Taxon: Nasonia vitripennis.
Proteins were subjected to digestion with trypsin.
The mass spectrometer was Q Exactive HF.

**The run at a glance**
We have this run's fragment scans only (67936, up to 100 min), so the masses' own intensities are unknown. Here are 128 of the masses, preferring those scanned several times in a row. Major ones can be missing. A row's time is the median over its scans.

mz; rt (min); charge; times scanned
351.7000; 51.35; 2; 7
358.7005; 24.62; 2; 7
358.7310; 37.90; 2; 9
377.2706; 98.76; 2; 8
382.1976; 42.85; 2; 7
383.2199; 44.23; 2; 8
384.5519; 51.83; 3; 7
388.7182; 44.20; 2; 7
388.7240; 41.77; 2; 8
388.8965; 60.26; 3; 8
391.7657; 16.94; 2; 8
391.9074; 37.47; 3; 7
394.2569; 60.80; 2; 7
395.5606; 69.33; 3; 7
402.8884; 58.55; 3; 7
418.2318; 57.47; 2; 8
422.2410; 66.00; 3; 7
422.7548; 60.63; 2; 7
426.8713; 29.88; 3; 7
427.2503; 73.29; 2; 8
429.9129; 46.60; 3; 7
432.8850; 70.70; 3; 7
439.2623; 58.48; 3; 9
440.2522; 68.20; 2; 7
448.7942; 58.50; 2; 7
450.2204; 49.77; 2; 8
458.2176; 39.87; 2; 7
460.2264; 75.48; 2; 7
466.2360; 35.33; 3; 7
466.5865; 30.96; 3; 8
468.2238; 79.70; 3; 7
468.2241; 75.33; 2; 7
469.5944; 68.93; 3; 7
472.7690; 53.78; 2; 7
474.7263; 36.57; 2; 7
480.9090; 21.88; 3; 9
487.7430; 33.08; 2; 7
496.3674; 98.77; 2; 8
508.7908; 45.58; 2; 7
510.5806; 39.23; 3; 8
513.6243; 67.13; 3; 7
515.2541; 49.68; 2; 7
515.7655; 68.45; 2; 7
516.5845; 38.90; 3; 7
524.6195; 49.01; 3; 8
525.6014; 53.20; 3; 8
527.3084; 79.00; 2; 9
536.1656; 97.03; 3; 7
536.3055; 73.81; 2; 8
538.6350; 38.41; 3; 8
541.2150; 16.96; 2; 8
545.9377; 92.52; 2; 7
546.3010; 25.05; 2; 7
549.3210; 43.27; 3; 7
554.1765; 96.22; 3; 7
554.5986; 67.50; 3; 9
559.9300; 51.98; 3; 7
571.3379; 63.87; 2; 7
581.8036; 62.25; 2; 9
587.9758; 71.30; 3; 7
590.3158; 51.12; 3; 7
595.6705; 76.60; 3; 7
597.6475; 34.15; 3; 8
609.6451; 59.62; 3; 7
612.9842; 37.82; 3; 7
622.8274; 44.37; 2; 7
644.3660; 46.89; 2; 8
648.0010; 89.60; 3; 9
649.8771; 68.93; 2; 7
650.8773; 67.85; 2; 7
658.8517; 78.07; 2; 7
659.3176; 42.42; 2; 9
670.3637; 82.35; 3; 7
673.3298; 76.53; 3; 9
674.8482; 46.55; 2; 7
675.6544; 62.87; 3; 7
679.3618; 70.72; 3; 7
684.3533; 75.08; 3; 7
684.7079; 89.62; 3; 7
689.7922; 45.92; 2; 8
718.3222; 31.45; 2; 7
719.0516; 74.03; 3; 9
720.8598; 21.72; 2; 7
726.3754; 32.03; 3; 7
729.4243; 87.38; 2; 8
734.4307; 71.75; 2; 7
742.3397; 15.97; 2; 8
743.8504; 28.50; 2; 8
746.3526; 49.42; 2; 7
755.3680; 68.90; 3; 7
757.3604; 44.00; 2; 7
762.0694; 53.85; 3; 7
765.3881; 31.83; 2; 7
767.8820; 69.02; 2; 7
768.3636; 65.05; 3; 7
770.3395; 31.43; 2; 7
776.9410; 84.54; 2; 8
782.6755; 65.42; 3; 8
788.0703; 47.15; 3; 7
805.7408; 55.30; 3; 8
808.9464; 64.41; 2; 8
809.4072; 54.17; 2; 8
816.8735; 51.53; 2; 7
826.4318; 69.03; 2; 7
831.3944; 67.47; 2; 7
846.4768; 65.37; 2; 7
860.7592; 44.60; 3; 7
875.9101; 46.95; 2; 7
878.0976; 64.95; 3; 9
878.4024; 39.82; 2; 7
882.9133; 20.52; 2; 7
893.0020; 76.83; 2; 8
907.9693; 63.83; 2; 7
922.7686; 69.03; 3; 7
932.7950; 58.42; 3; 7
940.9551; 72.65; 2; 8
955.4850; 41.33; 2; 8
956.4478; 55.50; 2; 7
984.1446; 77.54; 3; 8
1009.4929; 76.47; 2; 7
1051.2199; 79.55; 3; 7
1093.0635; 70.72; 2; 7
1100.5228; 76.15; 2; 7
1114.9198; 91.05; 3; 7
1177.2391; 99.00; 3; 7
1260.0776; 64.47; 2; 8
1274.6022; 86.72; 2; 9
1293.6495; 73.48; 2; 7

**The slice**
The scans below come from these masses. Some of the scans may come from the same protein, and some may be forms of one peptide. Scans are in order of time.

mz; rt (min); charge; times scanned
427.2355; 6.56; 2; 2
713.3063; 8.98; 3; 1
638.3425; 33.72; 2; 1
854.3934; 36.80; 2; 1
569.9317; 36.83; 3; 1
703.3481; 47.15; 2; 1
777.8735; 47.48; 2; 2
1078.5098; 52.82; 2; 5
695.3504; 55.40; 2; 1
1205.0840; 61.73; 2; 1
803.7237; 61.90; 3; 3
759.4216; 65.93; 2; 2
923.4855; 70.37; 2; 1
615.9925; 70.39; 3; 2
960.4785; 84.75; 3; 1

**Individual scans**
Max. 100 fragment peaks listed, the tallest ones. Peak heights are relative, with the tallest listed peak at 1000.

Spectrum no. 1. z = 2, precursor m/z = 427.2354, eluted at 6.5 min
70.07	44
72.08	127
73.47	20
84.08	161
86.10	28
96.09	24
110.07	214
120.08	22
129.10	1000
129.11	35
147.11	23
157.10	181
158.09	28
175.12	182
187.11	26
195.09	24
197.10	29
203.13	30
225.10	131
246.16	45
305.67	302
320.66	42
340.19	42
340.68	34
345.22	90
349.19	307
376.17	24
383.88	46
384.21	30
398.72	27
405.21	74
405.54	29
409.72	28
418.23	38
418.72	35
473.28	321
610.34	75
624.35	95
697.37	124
Leading candidate: GVSHQVAR
Estimated probability: 99%
Protein: Uncharacterized protein (A0A7M7LKT4)
Ions assigned: 72.08 V immonium; 110.07 H immonium; 129.10 a2; 129.11 R immonium; 157.10 b2; 158.09 y1-NH3; 175.12 y1; 187.11 internal VS; 197.10 internal SH-CO; 225.10 internal SH; 246.16 y2; 305.67 y5 2+; 340.68 y6-NH3 2+; 345.22 y3; 349.19 y6 2+; 398.72 y7 2+; 418.23 p-H2O 2+; 418.72 p-NH3 2+; 473.28 y4; 610.34 y5; 697.37 y6

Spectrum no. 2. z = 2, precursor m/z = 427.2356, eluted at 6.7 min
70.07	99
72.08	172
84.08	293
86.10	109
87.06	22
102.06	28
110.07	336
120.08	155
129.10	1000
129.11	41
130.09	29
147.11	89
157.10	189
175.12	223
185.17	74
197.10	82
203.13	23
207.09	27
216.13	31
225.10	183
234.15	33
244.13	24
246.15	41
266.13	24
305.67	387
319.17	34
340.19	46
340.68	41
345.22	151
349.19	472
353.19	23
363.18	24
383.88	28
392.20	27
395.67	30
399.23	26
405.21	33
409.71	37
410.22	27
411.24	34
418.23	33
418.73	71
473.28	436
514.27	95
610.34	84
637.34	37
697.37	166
Same precursor as scan 1 and at about the same time. Recurring here: scan 1's y1, y2, y3, y4, y5, y5 2+, y6 and y6 2+.
Leading candidate: GVSHQVAR
Estimated probability: 99%
Protein: Uncharacterized protein (A0A7M7LKT4)
Ions assigned: 72.08 V immonium; 110.07 H immonium; 129.10 a2; 129.11 R immonium; 157.10 b2; 175.12 y1; 197.10 internal SH-CO; 207.09 internal SH-H2O; 225.10 internal SH; 244.13 b3; 246.15 y2; 266.13 internal HQ; 305.67 y5 2+; 340.68 y6-NH3 2+; 345.22 y3; 349.19 y6 2+; 363.18 b4-H2O; 418.23 p-H2O 2+; 418.73 p-NH3 2+; 473.28 y4; 610.34 y5; 697.37 y6

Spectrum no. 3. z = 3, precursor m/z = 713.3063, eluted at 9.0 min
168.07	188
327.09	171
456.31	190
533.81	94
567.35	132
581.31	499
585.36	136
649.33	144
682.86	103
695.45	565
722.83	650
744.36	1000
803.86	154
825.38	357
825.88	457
Leading candidate: YGC[+57.0215]NWC[+57.0215]LHPGEYHGIM[+15.9949]K
Estimated probability: 40%
Protein: Uncharacterized protein (A0A7M7LKT4), if the peptide is right
Ions assigned: 649.33 y11 2+

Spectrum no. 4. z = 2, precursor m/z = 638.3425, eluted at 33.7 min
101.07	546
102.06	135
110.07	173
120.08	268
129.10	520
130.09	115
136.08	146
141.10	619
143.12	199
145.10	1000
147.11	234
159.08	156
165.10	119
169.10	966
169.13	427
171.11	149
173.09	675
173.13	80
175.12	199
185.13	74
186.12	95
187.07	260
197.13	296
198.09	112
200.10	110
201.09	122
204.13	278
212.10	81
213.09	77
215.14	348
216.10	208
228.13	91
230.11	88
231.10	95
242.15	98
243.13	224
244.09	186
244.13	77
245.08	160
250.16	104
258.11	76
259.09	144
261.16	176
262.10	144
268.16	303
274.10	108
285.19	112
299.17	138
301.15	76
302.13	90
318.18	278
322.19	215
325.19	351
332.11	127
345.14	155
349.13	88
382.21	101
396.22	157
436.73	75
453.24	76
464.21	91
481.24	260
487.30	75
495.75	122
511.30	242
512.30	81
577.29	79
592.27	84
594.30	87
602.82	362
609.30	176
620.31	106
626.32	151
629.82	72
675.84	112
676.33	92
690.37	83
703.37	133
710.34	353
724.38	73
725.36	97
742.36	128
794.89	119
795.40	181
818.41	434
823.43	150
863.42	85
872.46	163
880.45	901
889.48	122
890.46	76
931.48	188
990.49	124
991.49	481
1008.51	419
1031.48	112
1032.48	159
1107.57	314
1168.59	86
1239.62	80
Leading candidate: APVQGLTQYNGK
Estimated probability: 90%
Protein: Uncharacterized protein (A0A7M7LKT4)
Ions assigned: 101.07 Q immonium; 129.10 y1-H2O; 130.09 y1-NH3; 136.08 Y immonium; 141.10 a2; 147.11 y1; 169.10 b2; 186.12 y2-H2O; 204.13 y2; 250.16 b3-H2O; 268.16 b3; 299.17 internal QGL; 301.15 y3-NH3; 318.18 y3; 325.19 internal PVQ; 382.21 internal PVQG; 396.22 b4; 453.24 b5; 464.21 y4-NH3; 481.24 y4; 495.75 y9-H2O 2+; 592.27 y5-NH3; 594.30 y11-NH3 2+; 602.82 y11 2+; 609.30 y5; 629.82 p-NH3 2+; 710.34 y6; 823.43 y7; 863.42 y8-NH3; 880.45 y8; 990.49 y9-H2O; 991.49 y9-NH3; 1008.51 y9; 1107.57 y10

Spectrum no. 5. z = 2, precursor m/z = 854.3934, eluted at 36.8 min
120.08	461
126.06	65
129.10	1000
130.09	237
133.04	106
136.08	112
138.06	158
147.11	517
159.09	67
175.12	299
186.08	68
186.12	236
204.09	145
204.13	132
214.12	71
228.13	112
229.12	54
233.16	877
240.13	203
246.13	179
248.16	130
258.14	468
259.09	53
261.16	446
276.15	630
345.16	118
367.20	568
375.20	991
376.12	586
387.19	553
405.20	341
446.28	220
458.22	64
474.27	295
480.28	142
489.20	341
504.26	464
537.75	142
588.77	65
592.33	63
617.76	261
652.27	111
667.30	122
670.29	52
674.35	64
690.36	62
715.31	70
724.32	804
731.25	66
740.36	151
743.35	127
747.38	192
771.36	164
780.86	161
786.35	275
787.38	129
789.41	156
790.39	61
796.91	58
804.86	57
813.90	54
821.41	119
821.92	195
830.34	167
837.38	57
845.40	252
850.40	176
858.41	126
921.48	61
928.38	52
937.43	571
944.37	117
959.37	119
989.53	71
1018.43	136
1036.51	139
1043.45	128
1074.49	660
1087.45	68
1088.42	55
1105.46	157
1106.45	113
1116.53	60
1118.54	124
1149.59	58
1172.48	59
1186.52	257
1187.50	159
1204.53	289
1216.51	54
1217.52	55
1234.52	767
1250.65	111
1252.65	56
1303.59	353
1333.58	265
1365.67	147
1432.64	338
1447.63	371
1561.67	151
Leading candidate: FINVC[+57.0215]HSC[+57.0215]SVVEEK
Estimated probability: 99%
Protein: Uncharacterized protein (A0A7M7LKT4)
Ions assigned: 120.08 F immonium; 129.10 y1-H2O; 130.09 y1-NH3; 133.04 C(cam) immonium; 147.11 y1; 186.12 internal NV-CO; 214.12 internal NV; 228.13 internal IN; 229.12 internal VE; 233.16 a2; 258.14 y2-H2O; 259.09 internal EE; 261.16 b2; 276.15 y2; 375.20 b3; 387.19 y3-H2O; 405.20 y3; 446.28 a4; 474.27 b4; 504.26 y4; 537.75 y9 2+; 617.76 y10 2+; 667.30 y11 2+; 690.36 y6; 715.31 y12-H2O 2+; 724.32 y12 2+; 771.36 b6; 780.86 y13 2+; 845.40 p-H2O 2+; 850.40 y7; 937.43 y8; 1018.43 b8; 1074.49 y9; 1087.45 b9-H2O; 1088.42 b9-NH3; 1105.46 b9; 1186.52 b10-H2O; 1187.50 b10-NH3; 1204.53 b10; 1216.51 y10-H2O; 1217.52 y10-H2O iso1; 1234.52 y10; 1303.59 b11; 1333.58 y11; 1432.64 b12; 1447.63 y12; 1561.67 b13

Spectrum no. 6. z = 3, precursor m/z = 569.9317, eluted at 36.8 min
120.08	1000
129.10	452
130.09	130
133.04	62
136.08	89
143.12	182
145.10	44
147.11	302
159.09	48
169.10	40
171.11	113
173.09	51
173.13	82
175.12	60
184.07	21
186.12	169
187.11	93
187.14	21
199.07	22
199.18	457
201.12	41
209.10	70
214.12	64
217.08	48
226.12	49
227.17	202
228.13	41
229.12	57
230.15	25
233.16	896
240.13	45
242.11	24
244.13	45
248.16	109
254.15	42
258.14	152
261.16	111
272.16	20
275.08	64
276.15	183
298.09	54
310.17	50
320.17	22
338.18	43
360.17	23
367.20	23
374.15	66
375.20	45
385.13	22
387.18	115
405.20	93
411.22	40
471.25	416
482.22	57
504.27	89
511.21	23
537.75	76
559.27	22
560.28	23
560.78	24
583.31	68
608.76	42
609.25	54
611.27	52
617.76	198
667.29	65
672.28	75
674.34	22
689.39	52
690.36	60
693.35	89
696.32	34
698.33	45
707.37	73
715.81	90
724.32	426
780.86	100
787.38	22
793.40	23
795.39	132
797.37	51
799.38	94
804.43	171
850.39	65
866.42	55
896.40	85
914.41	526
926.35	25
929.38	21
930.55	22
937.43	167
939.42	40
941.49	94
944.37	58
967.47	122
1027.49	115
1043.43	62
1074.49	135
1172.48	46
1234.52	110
The same neutral mass as scan 5, in a different charge state and at about the same time. Shared peaks include scan 5's y8, y9, y9 2+, y10, y10 2+, y11 2+, y12 2+ and y13 2+.
Leading candidate: FINVC[+57.0215]HSC[+57.0215]SVVEEK
Estimated probability: 99%
Protein: Uncharacterized protein (A0A7M7LKT4)
Ions assigned: 120.08 F immonium; 129.10 y1-H2O; 130.09 y1-NH3; 133.04 C(cam) immonium; 147.11 y1; 169.10 internal SV-H2O; 186.12 internal NV-CO; 187.11 internal SV; 201.12 internal VE-CO; 214.12 internal NV; 228.13 internal IN; 229.12 internal VE; 233.16 a2; 258.14 y2-H2O; 261.16 b2; 276.15 y2; 298.09 internal C[+57.0215]H; 374.15 internal NVC[+57.0215]; 375.20 b3; 385.13 internal C[+57.0215]HS; 387.18 y3-H2O; 405.20 y3; 504.27 y4; 511.21 internal NVC[+57.0215]H; 537.75 y9 2+; 608.76 y10-H2O 2+; 609.25 y10-NH3 2+; 617.76 y10 2+; 667.29 y11 2+; 690.36 y6; 715.81 y12-NH3 2+; 724.32 y12 2+; 780.86 y13 2+; 850.39 y7; 937.43 y8; 1074.49 y9; 1234.52 y10
Likely co-fragmented peptide: LLDTDTATYK [z=2] - 227.17 b2; 310.17 y2; 411.22 y3; 583.31 y5; 698.33 y6; 799.38 y7; 914.41 y8; 1027.49 y9

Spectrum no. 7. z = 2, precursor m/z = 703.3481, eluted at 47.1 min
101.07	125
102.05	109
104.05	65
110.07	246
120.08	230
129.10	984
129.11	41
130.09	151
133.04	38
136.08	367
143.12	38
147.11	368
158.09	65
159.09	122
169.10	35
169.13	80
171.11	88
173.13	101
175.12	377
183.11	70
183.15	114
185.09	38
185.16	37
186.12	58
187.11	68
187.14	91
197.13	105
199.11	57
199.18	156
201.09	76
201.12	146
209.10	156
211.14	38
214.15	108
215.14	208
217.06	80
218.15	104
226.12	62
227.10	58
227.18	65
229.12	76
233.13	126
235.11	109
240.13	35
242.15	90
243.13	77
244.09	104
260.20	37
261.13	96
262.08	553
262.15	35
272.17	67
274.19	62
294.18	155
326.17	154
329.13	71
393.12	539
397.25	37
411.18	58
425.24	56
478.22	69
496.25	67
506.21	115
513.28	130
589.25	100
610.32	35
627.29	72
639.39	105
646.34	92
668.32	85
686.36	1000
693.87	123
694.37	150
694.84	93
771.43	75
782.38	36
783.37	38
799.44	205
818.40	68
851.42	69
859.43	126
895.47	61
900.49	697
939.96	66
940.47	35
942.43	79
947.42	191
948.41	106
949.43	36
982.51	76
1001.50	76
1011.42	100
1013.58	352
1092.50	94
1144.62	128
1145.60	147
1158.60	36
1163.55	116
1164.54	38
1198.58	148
Leading candidate: M[+15.9949]NMITIPQQASR
Estimated probability: 99%
Protein: Uncharacterized protein (A0A7M7LKT4)
Ions assigned: 101.07 Q immonium; 104.05 M immonium; 129.11 R immonium; 158.09 y1-NH3; 175.12 y1; 262.08 b2; 262.15 y2; 329.13 b3-CH4SO; 393.12 b3; 478.22 a4; 506.21 b4; 589.25 b5-H2O; 686.36 y6; 694.84 p-NH3 2+; 799.44 y7; 900.49 y8; 1013.58 y9; 1144.62 y10

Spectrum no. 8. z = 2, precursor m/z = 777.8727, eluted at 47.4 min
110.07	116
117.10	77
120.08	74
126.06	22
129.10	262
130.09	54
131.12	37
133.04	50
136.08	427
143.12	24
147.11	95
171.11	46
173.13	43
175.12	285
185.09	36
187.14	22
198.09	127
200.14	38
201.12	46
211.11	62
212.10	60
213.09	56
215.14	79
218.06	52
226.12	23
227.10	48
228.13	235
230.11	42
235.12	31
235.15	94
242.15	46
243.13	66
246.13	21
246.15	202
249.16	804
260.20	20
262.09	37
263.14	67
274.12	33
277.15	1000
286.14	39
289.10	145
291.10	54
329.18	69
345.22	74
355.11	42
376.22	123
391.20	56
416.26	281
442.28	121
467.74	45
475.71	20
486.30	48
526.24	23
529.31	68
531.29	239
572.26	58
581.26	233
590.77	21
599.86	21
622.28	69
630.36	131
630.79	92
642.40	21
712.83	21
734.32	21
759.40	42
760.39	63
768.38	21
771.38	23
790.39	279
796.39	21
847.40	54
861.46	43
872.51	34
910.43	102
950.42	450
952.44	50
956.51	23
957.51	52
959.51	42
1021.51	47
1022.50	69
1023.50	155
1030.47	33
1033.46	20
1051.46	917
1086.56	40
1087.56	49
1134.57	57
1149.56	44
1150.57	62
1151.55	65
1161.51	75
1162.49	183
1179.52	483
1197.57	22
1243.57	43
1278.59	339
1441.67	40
Leading candidate: IYVQTC[+57.0215]C[+57.0215]VDAVAR
Estimated probability: 99%
Protein: Uncharacterized protein (A0A7M7LKT4)
Ions assigned: 133.04 C(cam) immonium; 136.08 Y immonium; 143.12 internal AV-CO; 171.11 internal AV; 175.12 y1; 200.14 internal VQ-CO; 212.10 internal QT-H2O; 228.13 internal VQ; 230.11 internal QT; 235.15 internal YV-CO; 242.15 internal AVA; 246.15 y2; 249.16 a2; 262.09 internal TC[+57.0215]; 263.14 internal YV; 277.15 b2; 286.14 internal VDA; 329.18 internal VQT; 345.22 y3; 376.22 b3; 391.20 internal YVQ; 416.26 y4; 475.71 y8 2+; 526.24 y9 2+; 531.29 y5; 581.26 y10-H2O 2+; 630.36 y6; 630.79 y11-H2O 2+; 712.83 y12-NH3 2+; 790.39 y7; 950.42 y8; 1033.46 y9-H2O; 1051.46 y9; 1161.51 y10-H2O; 1162.49 y10-NH3; 1179.52 y10; 1278.59 y11; 1441.67 y12

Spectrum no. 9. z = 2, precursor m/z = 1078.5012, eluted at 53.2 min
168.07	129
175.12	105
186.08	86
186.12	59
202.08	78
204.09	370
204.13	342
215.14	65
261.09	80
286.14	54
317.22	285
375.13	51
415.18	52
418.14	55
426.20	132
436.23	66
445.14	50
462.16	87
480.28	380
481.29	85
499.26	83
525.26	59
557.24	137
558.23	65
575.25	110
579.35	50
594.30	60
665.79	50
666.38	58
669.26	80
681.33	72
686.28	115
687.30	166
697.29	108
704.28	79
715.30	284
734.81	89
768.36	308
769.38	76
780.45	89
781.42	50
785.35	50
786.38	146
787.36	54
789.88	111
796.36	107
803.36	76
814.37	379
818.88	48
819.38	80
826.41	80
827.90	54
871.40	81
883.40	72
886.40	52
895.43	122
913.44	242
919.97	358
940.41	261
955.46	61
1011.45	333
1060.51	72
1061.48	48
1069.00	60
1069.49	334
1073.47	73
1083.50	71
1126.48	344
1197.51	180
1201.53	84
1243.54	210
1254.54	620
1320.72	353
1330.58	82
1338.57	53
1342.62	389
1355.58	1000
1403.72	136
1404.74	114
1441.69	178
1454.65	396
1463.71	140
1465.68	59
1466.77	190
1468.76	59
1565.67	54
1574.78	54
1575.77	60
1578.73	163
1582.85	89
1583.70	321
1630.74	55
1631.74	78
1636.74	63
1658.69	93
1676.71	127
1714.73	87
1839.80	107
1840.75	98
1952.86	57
Leading candidate: EGVEYHVVC[+57.0215]QEC[+57.0215]SVYLGK
Estimated probability: 90%
Protein: Uncharacterized protein (A0A7M7LKT4)
Ions assigned: 186.12 y2-H2O; 204.13 y2; 286.14 b3; 317.22 y3; 415.18 b4; 418.14 internal C[+57.0215]QE; 480.28 y4; 579.35 y5; 665.79 b11 2+; 666.38 y6; 697.29 b6-H2O; 715.30 b6; 786.38 a7; 789.88 y13 2+; 796.36 b7-H2O; 814.37 b7; 826.41 y7; 871.40 y14 2+; 895.43 b8-H2O; 913.44 b8; 955.46 y8; 1069.49 p-H2O 2+; 1073.47 b9; 1083.50 y9; 1201.53 b10; 1243.54 y10; 1330.58 b11; 1342.62 y11; 1441.69 y12; 1578.73 y13; 1658.69 b14-H2O; 1676.71 b14; 1952.86 b16
Likely co-fragmented peptide: ELSNMEVTGADAGDSSSANFR [z=2] - 175.12 y1; 436.23 y3; 575.25 b5; 594.30 y5; 681.33 y6; 768.36 y7; 803.36 b7; 883.40 y8; 940.41 y9; 1011.45 y10; 1126.48 y11; 1197.51 y12; 1254.54 y13; 1355.58 y14; 1454.65 y15; 1583.70 y16; 1714.73 y17

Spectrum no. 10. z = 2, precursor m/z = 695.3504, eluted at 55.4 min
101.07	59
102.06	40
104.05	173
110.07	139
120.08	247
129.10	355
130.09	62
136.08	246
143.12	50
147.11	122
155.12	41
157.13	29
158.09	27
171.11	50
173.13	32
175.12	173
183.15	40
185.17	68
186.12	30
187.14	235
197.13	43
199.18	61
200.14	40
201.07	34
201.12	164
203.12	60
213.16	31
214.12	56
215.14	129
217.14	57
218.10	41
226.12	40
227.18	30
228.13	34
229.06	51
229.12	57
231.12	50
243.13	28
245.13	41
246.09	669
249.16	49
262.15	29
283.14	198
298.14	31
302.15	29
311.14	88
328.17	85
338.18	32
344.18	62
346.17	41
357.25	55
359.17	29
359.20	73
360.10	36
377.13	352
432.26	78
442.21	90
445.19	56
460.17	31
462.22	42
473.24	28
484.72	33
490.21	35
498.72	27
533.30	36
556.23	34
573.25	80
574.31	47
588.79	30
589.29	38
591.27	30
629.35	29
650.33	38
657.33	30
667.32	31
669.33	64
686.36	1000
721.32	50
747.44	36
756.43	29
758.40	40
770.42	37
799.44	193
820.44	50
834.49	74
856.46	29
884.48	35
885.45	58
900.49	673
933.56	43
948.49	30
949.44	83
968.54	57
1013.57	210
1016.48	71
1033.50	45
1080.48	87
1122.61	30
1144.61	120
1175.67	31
Against scan 7, the neutral mass is about 16.00 Da lighter. The peaks in common include that scan's y1, y2, y6, y7, y8, y9 and y10. Shifted by that mass: that scan's b2 to 246.09, b3 to 377.13, b4 to 490.21.
Leading candidate: MNMITIPQQASR
Estimated probability: 99%
Protein: Uncharacterized protein (A0A7M7LKT4)
Ions assigned: 101.07 Q immonium; 104.05 M immonium; 158.09 y1-NH3; 175.12 y1; 187.14 internal IT-CO; 197.13 internal IT-H2O; 215.14 internal IT; 217.14 internal MI-CO; 218.10 a2; 226.12 internal PQ; 229.06 b2-NH3; 245.13 internal MI; 246.09 b2; 262.15 y2; 360.10 b3-NH3; 377.13 b3; 462.22 a4; 490.21 b4; 573.25 b5-H2O; 591.27 b5; 669.33 y6-NH3; 686.36 y6; 799.44 y7; 900.49 y8; 1013.57 y9; 1144.61 y10

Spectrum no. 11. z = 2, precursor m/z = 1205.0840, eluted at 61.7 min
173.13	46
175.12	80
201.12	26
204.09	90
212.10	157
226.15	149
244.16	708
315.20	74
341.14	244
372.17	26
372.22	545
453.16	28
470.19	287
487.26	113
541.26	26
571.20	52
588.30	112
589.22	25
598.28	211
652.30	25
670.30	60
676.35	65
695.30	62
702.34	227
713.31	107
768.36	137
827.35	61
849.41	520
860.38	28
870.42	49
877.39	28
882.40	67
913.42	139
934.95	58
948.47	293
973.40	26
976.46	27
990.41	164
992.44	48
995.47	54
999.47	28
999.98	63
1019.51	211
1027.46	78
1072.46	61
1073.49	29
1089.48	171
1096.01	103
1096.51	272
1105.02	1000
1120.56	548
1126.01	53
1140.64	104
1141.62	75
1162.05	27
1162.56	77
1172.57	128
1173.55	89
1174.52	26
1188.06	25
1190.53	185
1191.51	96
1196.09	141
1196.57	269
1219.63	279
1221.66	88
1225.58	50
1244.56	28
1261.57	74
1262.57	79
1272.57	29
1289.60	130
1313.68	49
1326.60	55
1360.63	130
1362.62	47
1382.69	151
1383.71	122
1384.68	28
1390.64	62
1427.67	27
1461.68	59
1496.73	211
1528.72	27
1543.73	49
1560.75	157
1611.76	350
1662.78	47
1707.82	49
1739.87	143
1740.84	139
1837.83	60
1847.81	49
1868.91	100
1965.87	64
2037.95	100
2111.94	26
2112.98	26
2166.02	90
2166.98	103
Leading candidate: SLPNEEKDNYVTAVFNTDGAPK
Estimated probability: 99%
Protein: Uncharacterized protein (A0A7M7LKT4)
Ions assigned: 173.13 a2; 201.12 b2; 212.10 internal PN; 226.15 y2-H2O; 244.16 y2; 315.20 y3; 341.14 internal PNE; 372.22 y4; 470.19 internal PNEE; 487.26 y5; 541.26 b5; 588.30 y6; 598.28 internal PNEEK; 652.30 b6-H2O; 670.30 b6; 702.34 y7; 713.31 internal PNEEKD; 849.41 y8; 870.42 y16 2+; 913.42 b8; 934.95 y17 2+; 948.47 y9; 999.47 y18 2+; 1019.51 y10; 1027.46 b9; 1096.01 y20-H2O 2+; 1096.51 y20-NH3 2+; 1105.02 y20 2+; 1120.56 y11; 1190.53 b10; 1196.09 p-H2O 2+; 1196.57 p-NH3 2+; 1219.63 y12; 1272.57 b11-NH3; 1289.60 b11; 1382.69 y13; 1390.64 b12; 1461.68 b13; 1496.73 y14; 1543.73 b14-NH3; 1560.75 b14; 1611.76 y15; 1707.82 b15; 1739.87 y16; 1868.91 y17; 2037.95 b18; 2166.02 b20

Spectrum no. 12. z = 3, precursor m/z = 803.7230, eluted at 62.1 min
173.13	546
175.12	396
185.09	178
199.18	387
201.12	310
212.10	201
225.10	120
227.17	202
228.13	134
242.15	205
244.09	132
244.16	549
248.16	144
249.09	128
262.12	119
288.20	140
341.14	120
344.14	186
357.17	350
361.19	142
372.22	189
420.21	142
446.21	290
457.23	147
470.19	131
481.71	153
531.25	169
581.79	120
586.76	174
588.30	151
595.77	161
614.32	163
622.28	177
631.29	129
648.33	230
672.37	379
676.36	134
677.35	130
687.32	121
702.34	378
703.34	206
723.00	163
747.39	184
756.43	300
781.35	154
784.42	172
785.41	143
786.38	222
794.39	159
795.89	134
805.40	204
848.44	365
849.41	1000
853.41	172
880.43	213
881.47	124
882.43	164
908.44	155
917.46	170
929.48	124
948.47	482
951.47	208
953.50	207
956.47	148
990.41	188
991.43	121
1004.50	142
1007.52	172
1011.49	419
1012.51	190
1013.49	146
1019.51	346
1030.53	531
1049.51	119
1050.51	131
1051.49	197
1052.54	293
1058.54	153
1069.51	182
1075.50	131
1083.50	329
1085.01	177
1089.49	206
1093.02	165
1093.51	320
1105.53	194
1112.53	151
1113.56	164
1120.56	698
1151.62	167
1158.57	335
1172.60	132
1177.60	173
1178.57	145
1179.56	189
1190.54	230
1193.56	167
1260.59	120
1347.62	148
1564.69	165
The same neutral mass as scan 11, at another charge and at about the same time. Shared peaks include scan 11's y2, y4, y6, y7, y8, y9, y10 and y11.
Leading candidate: SLPNEEKDNYVTAVFNTDGAPK
Estimated probability: 90%
Protein: Uncharacterized protein (A0A7M7LKT4)
Ions assigned: 173.13 a2; 201.12 b2; 244.09 internal DGA; 244.16 y2; 341.14 internal PNE; 372.22 y4; 470.19 internal PNEE; 586.76 b10-H2O 2+; 588.30 y6; 595.77 b10 2+; 702.34 y7; 849.41 y8; 948.47 y9; 1019.51 y10; 1083.50 b20 2+; 1120.56 y11; 1190.54 b10

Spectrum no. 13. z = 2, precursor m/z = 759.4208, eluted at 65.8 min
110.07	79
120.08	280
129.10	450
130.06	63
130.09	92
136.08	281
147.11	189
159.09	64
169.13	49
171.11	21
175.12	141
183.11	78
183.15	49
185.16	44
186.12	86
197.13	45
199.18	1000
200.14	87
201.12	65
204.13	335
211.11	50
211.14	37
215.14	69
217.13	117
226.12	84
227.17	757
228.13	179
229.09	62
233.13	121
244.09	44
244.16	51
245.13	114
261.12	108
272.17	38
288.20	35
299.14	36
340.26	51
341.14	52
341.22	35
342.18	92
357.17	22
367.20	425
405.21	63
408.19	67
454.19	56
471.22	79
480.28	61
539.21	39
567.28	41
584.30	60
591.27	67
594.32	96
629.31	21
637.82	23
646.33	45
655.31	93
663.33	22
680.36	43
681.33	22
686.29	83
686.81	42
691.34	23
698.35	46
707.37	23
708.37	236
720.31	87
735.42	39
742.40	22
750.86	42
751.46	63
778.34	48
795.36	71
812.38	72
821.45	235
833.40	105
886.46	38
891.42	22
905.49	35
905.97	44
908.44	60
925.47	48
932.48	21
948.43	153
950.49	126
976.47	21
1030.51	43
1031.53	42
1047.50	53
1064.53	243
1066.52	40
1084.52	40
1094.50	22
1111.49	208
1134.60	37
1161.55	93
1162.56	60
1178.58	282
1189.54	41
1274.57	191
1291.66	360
Leading candidate: IILNNELNNIYGK
Estimated probability: 99%
Protein: Uncharacterized protein (A0A7M7LKT4)
Ions assigned: 129.10 y1-H2O; 130.09 y1-NH3; 136.08 Y immonium; 147.11 y1; 186.12 y2-H2O; 199.18 a2; 200.14 internal LN-CO; 204.13 y2; 227.17 b2; 228.13 internal LN; 229.09 internal NN; 244.09 internal NE; 340.26 b3; 341.22 internal ILN; 342.18 internal LNN; 357.17 internal NEL; 367.20 y3; 471.22 internal LNNE; 480.28 y4; 594.32 y5; 637.82 y11-NH3 2+; 646.33 y11 2+; 680.36 b6-NH3; 691.34 y6-NH3; 708.37 y6; 821.45 y7; 932.48 y8-H2O; 950.49 y8; 1047.50 y9-NH3; 1064.53 y9; 1134.60 b10-NH3; 1161.55 y10-NH3; 1178.58 y10; 1291.66 y11
Likely co-fragmented peptide: FPYYDIEADTER [z=2] - 175.12 y1; 245.13 b2; 405.21 y3; 408.19 b3; 720.31 y6; 833.40 y7; 948.43 y8; 1111.49 y9

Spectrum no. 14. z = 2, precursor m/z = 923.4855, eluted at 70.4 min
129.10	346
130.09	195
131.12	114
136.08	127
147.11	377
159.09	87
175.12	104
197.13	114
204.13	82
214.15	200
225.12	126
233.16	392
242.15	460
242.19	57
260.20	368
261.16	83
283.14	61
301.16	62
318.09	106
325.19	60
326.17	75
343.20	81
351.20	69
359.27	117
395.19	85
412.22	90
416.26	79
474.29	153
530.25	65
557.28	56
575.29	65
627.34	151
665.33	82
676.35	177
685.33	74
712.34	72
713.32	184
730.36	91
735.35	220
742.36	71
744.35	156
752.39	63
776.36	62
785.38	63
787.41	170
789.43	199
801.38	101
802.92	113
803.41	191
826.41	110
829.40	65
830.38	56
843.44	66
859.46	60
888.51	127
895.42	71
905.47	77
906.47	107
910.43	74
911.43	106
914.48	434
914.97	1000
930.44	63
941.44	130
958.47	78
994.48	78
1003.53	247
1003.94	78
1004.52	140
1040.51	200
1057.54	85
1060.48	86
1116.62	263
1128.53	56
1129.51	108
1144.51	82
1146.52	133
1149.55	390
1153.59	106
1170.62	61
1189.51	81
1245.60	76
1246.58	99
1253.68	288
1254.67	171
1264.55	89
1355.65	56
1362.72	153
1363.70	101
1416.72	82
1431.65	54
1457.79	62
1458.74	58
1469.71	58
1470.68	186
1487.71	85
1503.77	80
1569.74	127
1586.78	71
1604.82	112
Leading candidate: QLTSYHLDVLSDDVIK
Estimated probability: 99%
Protein: Uncharacterized protein (A0A7M7LKT4)
Ions assigned: 129.10 y1-H2O; 130.09 y1-NH3; 136.08 Y immonium; 147.11 y1; 214.15 a2; 225.12 b2-NH3; 242.15 b2; 242.19 y2-H2O; 260.20 y2; 318.09 internal SDD; 325.19 b3-H2O; 326.17 b3-NH3; 343.20 b3; 359.27 y3; 412.22 b4-H2O; 474.29 y4; 575.29 b5-H2O; 627.34 y11 2+; 676.35 y6; 712.34 b6-H2O; 713.32 b6-NH3; 730.36 b6; 735.35 b13-H2O 2+; 744.35 b13 2+; 752.39 y13 2+; 785.38 b14-NH3 2+; 789.43 y7; 802.92 y14 2+; 826.41 b7-NH3; 843.44 b7; 859.46 y15 2+; 888.51 y8; 914.48 p-H2O 2+; 914.97 p-NH3 2+; 941.44 b8-NH3; 958.47 b8; 1003.53 y9; 1040.51 b9-NH3; 1057.54 b9; 1116.62 y10; 1153.59 b10-NH3; 1170.62 b10; 1253.68 y11; 1355.65 b12-NH3; 1416.72 y12; 1469.71 b13-H2O; 1470.68 b13-NH3; 1487.71 b13; 1503.77 y13; 1569.74 b14-NH3; 1586.78 b14; 1604.82 y14

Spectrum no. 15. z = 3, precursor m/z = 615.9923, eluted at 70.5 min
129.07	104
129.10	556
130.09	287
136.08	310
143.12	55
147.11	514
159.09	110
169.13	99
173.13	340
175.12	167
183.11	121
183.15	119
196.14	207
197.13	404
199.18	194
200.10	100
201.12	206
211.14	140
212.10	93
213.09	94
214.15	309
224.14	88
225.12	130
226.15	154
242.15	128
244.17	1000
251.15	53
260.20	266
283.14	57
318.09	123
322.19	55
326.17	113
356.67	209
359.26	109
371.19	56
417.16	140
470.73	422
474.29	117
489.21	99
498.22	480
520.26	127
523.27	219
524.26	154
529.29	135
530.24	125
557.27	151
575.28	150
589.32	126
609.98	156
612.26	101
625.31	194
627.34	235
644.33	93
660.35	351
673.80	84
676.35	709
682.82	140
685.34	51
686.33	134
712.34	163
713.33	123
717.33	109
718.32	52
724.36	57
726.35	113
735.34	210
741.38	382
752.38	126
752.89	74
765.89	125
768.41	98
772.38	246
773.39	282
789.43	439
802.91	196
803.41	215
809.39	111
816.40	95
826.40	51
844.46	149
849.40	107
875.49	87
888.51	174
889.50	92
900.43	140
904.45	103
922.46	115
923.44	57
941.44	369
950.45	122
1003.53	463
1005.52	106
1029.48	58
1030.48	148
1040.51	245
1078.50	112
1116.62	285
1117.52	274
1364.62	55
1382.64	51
The same neutral mass as scan 14, in a different charge state and at about the same time. Shared peaks include scan 14's y6, y7, y8, y9, y10, y11 2+, y13 2+ and y14 2+.
Leading candidate: QLTSYHLDVLSDDVIK
Estimated probability: 99%
Protein: Uncharacterized protein (A0A7M7LKT4)
Ions assigned: 129.10 y1-H2O; 130.09 y1-NH3; 136.08 Y immonium; 147.11 y1; 173.13 internal LS-CO; 183.11 internal LS-H2O; 201.12 internal LS; 214.15 a2; 224.14 b2-H2O; 225.12 b2-NH3; 242.15 b2; 251.15 internal HL; 260.20 y2; 318.09 internal SDD; 326.17 b3-NH3; 356.67 b6-H2O 2+; 359.26 y3; 417.16 internal SDDV; 470.73 b8-H2O 2+; 474.29 y4; 489.21 internal TSYH; 520.26 b9-H2O 2+; 575.28 b5-H2O; 589.32 y5; 609.98 p-H2O 3+; 627.34 y11 2+; 676.35 y6; 712.34 b6-H2O; 713.33 b6-NH3; 735.34 b13-H2O 2+; 752.38 y13 2+; 789.43 y7; 802.91 y14 2+; 803.41 y14 2+ iso1; 826.40 b7-NH3; 888.51 y8; 941.44 b8-NH3; 1003.53 y9; 1040.51 b9-NH3; 1116.62 y10

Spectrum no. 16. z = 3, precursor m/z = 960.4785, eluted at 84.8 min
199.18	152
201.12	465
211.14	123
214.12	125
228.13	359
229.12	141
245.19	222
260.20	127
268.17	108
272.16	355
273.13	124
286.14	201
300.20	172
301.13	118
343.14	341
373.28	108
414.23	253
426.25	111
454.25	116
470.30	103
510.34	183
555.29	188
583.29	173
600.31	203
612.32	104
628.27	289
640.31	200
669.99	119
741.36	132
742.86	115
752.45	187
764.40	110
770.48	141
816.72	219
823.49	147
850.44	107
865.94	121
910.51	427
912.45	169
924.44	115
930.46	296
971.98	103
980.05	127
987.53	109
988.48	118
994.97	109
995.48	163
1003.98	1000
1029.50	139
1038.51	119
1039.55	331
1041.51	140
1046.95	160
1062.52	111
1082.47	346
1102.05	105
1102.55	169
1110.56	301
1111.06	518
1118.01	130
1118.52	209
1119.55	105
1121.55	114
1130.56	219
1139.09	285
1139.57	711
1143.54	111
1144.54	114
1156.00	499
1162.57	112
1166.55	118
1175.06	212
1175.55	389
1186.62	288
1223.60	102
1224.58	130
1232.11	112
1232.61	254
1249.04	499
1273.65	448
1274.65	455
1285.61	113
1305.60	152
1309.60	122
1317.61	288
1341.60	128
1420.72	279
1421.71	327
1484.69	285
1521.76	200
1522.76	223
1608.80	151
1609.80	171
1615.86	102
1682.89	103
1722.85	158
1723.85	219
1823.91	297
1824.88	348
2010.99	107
Leading candidate: SVLNWGPLWTN[+0.9840]STFSFESANQHLLK selected as M+2
Estimated probability: 80%
Also possible: SVLNWGPLWTNSTFSFESANQHLLK selected as M+3 [10%]
The extra dalton could be deamidation or an isotope peak.
Protein: Uncharacterized protein (A0A7M7LKT4)
Ions assigned, taking the likeliest candidate: 260.20 y2; 268.17 internal GPL; 300.20 b3; 373.28 y3; 414.23 b4; 510.34 y4; 583.29 b5-NH3; 600.31 b5; 640.31 b6-NH3; 752.45 y6; 823.49 y7; 850.44 b8-NH3; 910.51 y8; 1039.55 y9; 1062.52 y18 2+; 1102.05 y19-H2O 2+; 1102.55 y19-NH3 2+; 1111.06 y19 2+; 1130.56 y20-H2O 2+; 1139.57 y20 2+; 1186.62 y10; 1223.60 y21-H2O 2+; 1232.61 y21 2+; 1273.65 y11; 1274.65 y11 iso1; 1309.60 b23 2+; 1420.72 y12; 1421.71 y12 iso1; 1521.76 y13; 1522.76 y13 iso1; 1608.80 y14; 1609.80 y14 iso1; 1723.85 y15; 1824.88 y16; 2010.99 y17

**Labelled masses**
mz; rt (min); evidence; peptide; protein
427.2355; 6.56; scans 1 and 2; GVSHQVAR; Uncharacterized protein (A0A7M7LKT4)
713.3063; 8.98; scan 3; YGC[+57.0215]NWC[+57.0215]LHPGEYHGIM[+15.9949]K (only a guess); Uncharacterized protein (A0A7M7LKT4), if the peptide is right
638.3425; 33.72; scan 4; APVQGLTQYNGK; Uncharacterized protein (A0A7M7LKT4)
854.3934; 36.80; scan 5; FINVC[+57.0215]HSC[+57.0215]SVVEEK; Uncharacterized protein (A0A7M7LKT4)
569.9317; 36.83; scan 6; FINVC[+57.0215]HSC[+57.0215]SVVEEK; Uncharacterized protein (A0A7M7LKT4)
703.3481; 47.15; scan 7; M[+15.9949]NMITIPQQASR; Uncharacterized protein (A0A7M7LKT4)
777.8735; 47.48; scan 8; IYVQTC[+57.0215]C[+57.0215]VDAVAR; Uncharacterized protein (A0A7M7LKT4)
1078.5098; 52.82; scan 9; EGVEYHVVC[+57.0215]QEC[+57.0215]SVYLGK; Uncharacterized protein (A0A7M7LKT4)
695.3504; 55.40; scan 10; MNMITIPQQASR; Uncharacterized protein (A0A7M7LKT4)
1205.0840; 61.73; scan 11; SLPNEEKDNYVTAVFNTDGAPK; Uncharacterized protein (A0A7M7LKT4)
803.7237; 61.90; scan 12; SLPNEEKDNYVTAVFNTDGAPK; Uncharacterized protein (A0A7M7LKT4)
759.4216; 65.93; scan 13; IILNNELNNIYGK; Uncharacterized protein (A0A7M7LKT4)
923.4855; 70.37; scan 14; QLTSYHLDVLSDDVIK; Uncharacterized protein (A0A7M7LKT4)
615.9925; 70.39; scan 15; QLTSYHLDVLSDDVIK; Uncharacterized protein (A0A7M7LKT4)
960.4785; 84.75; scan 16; SVLNWGPLWTN[+0.9840]STFSFESANQHLLK selected as M+2 (uncertain); Uncharacterized protein (A0A7M7LKT4)

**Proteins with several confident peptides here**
- Scans 1, 2, 4, 5, 6, 7, 8, 9, 10, 11, 12, 13, 14, 15 and 16: 10 peptides of Uncharacterized protein (A0A7M7LKT4). These scans cover residues 93-105, 182-199, 276-297, 367-391, 474-489, 495-506, 602-626 and 633-654 of its 819 residues. Scan 3 may belong here too.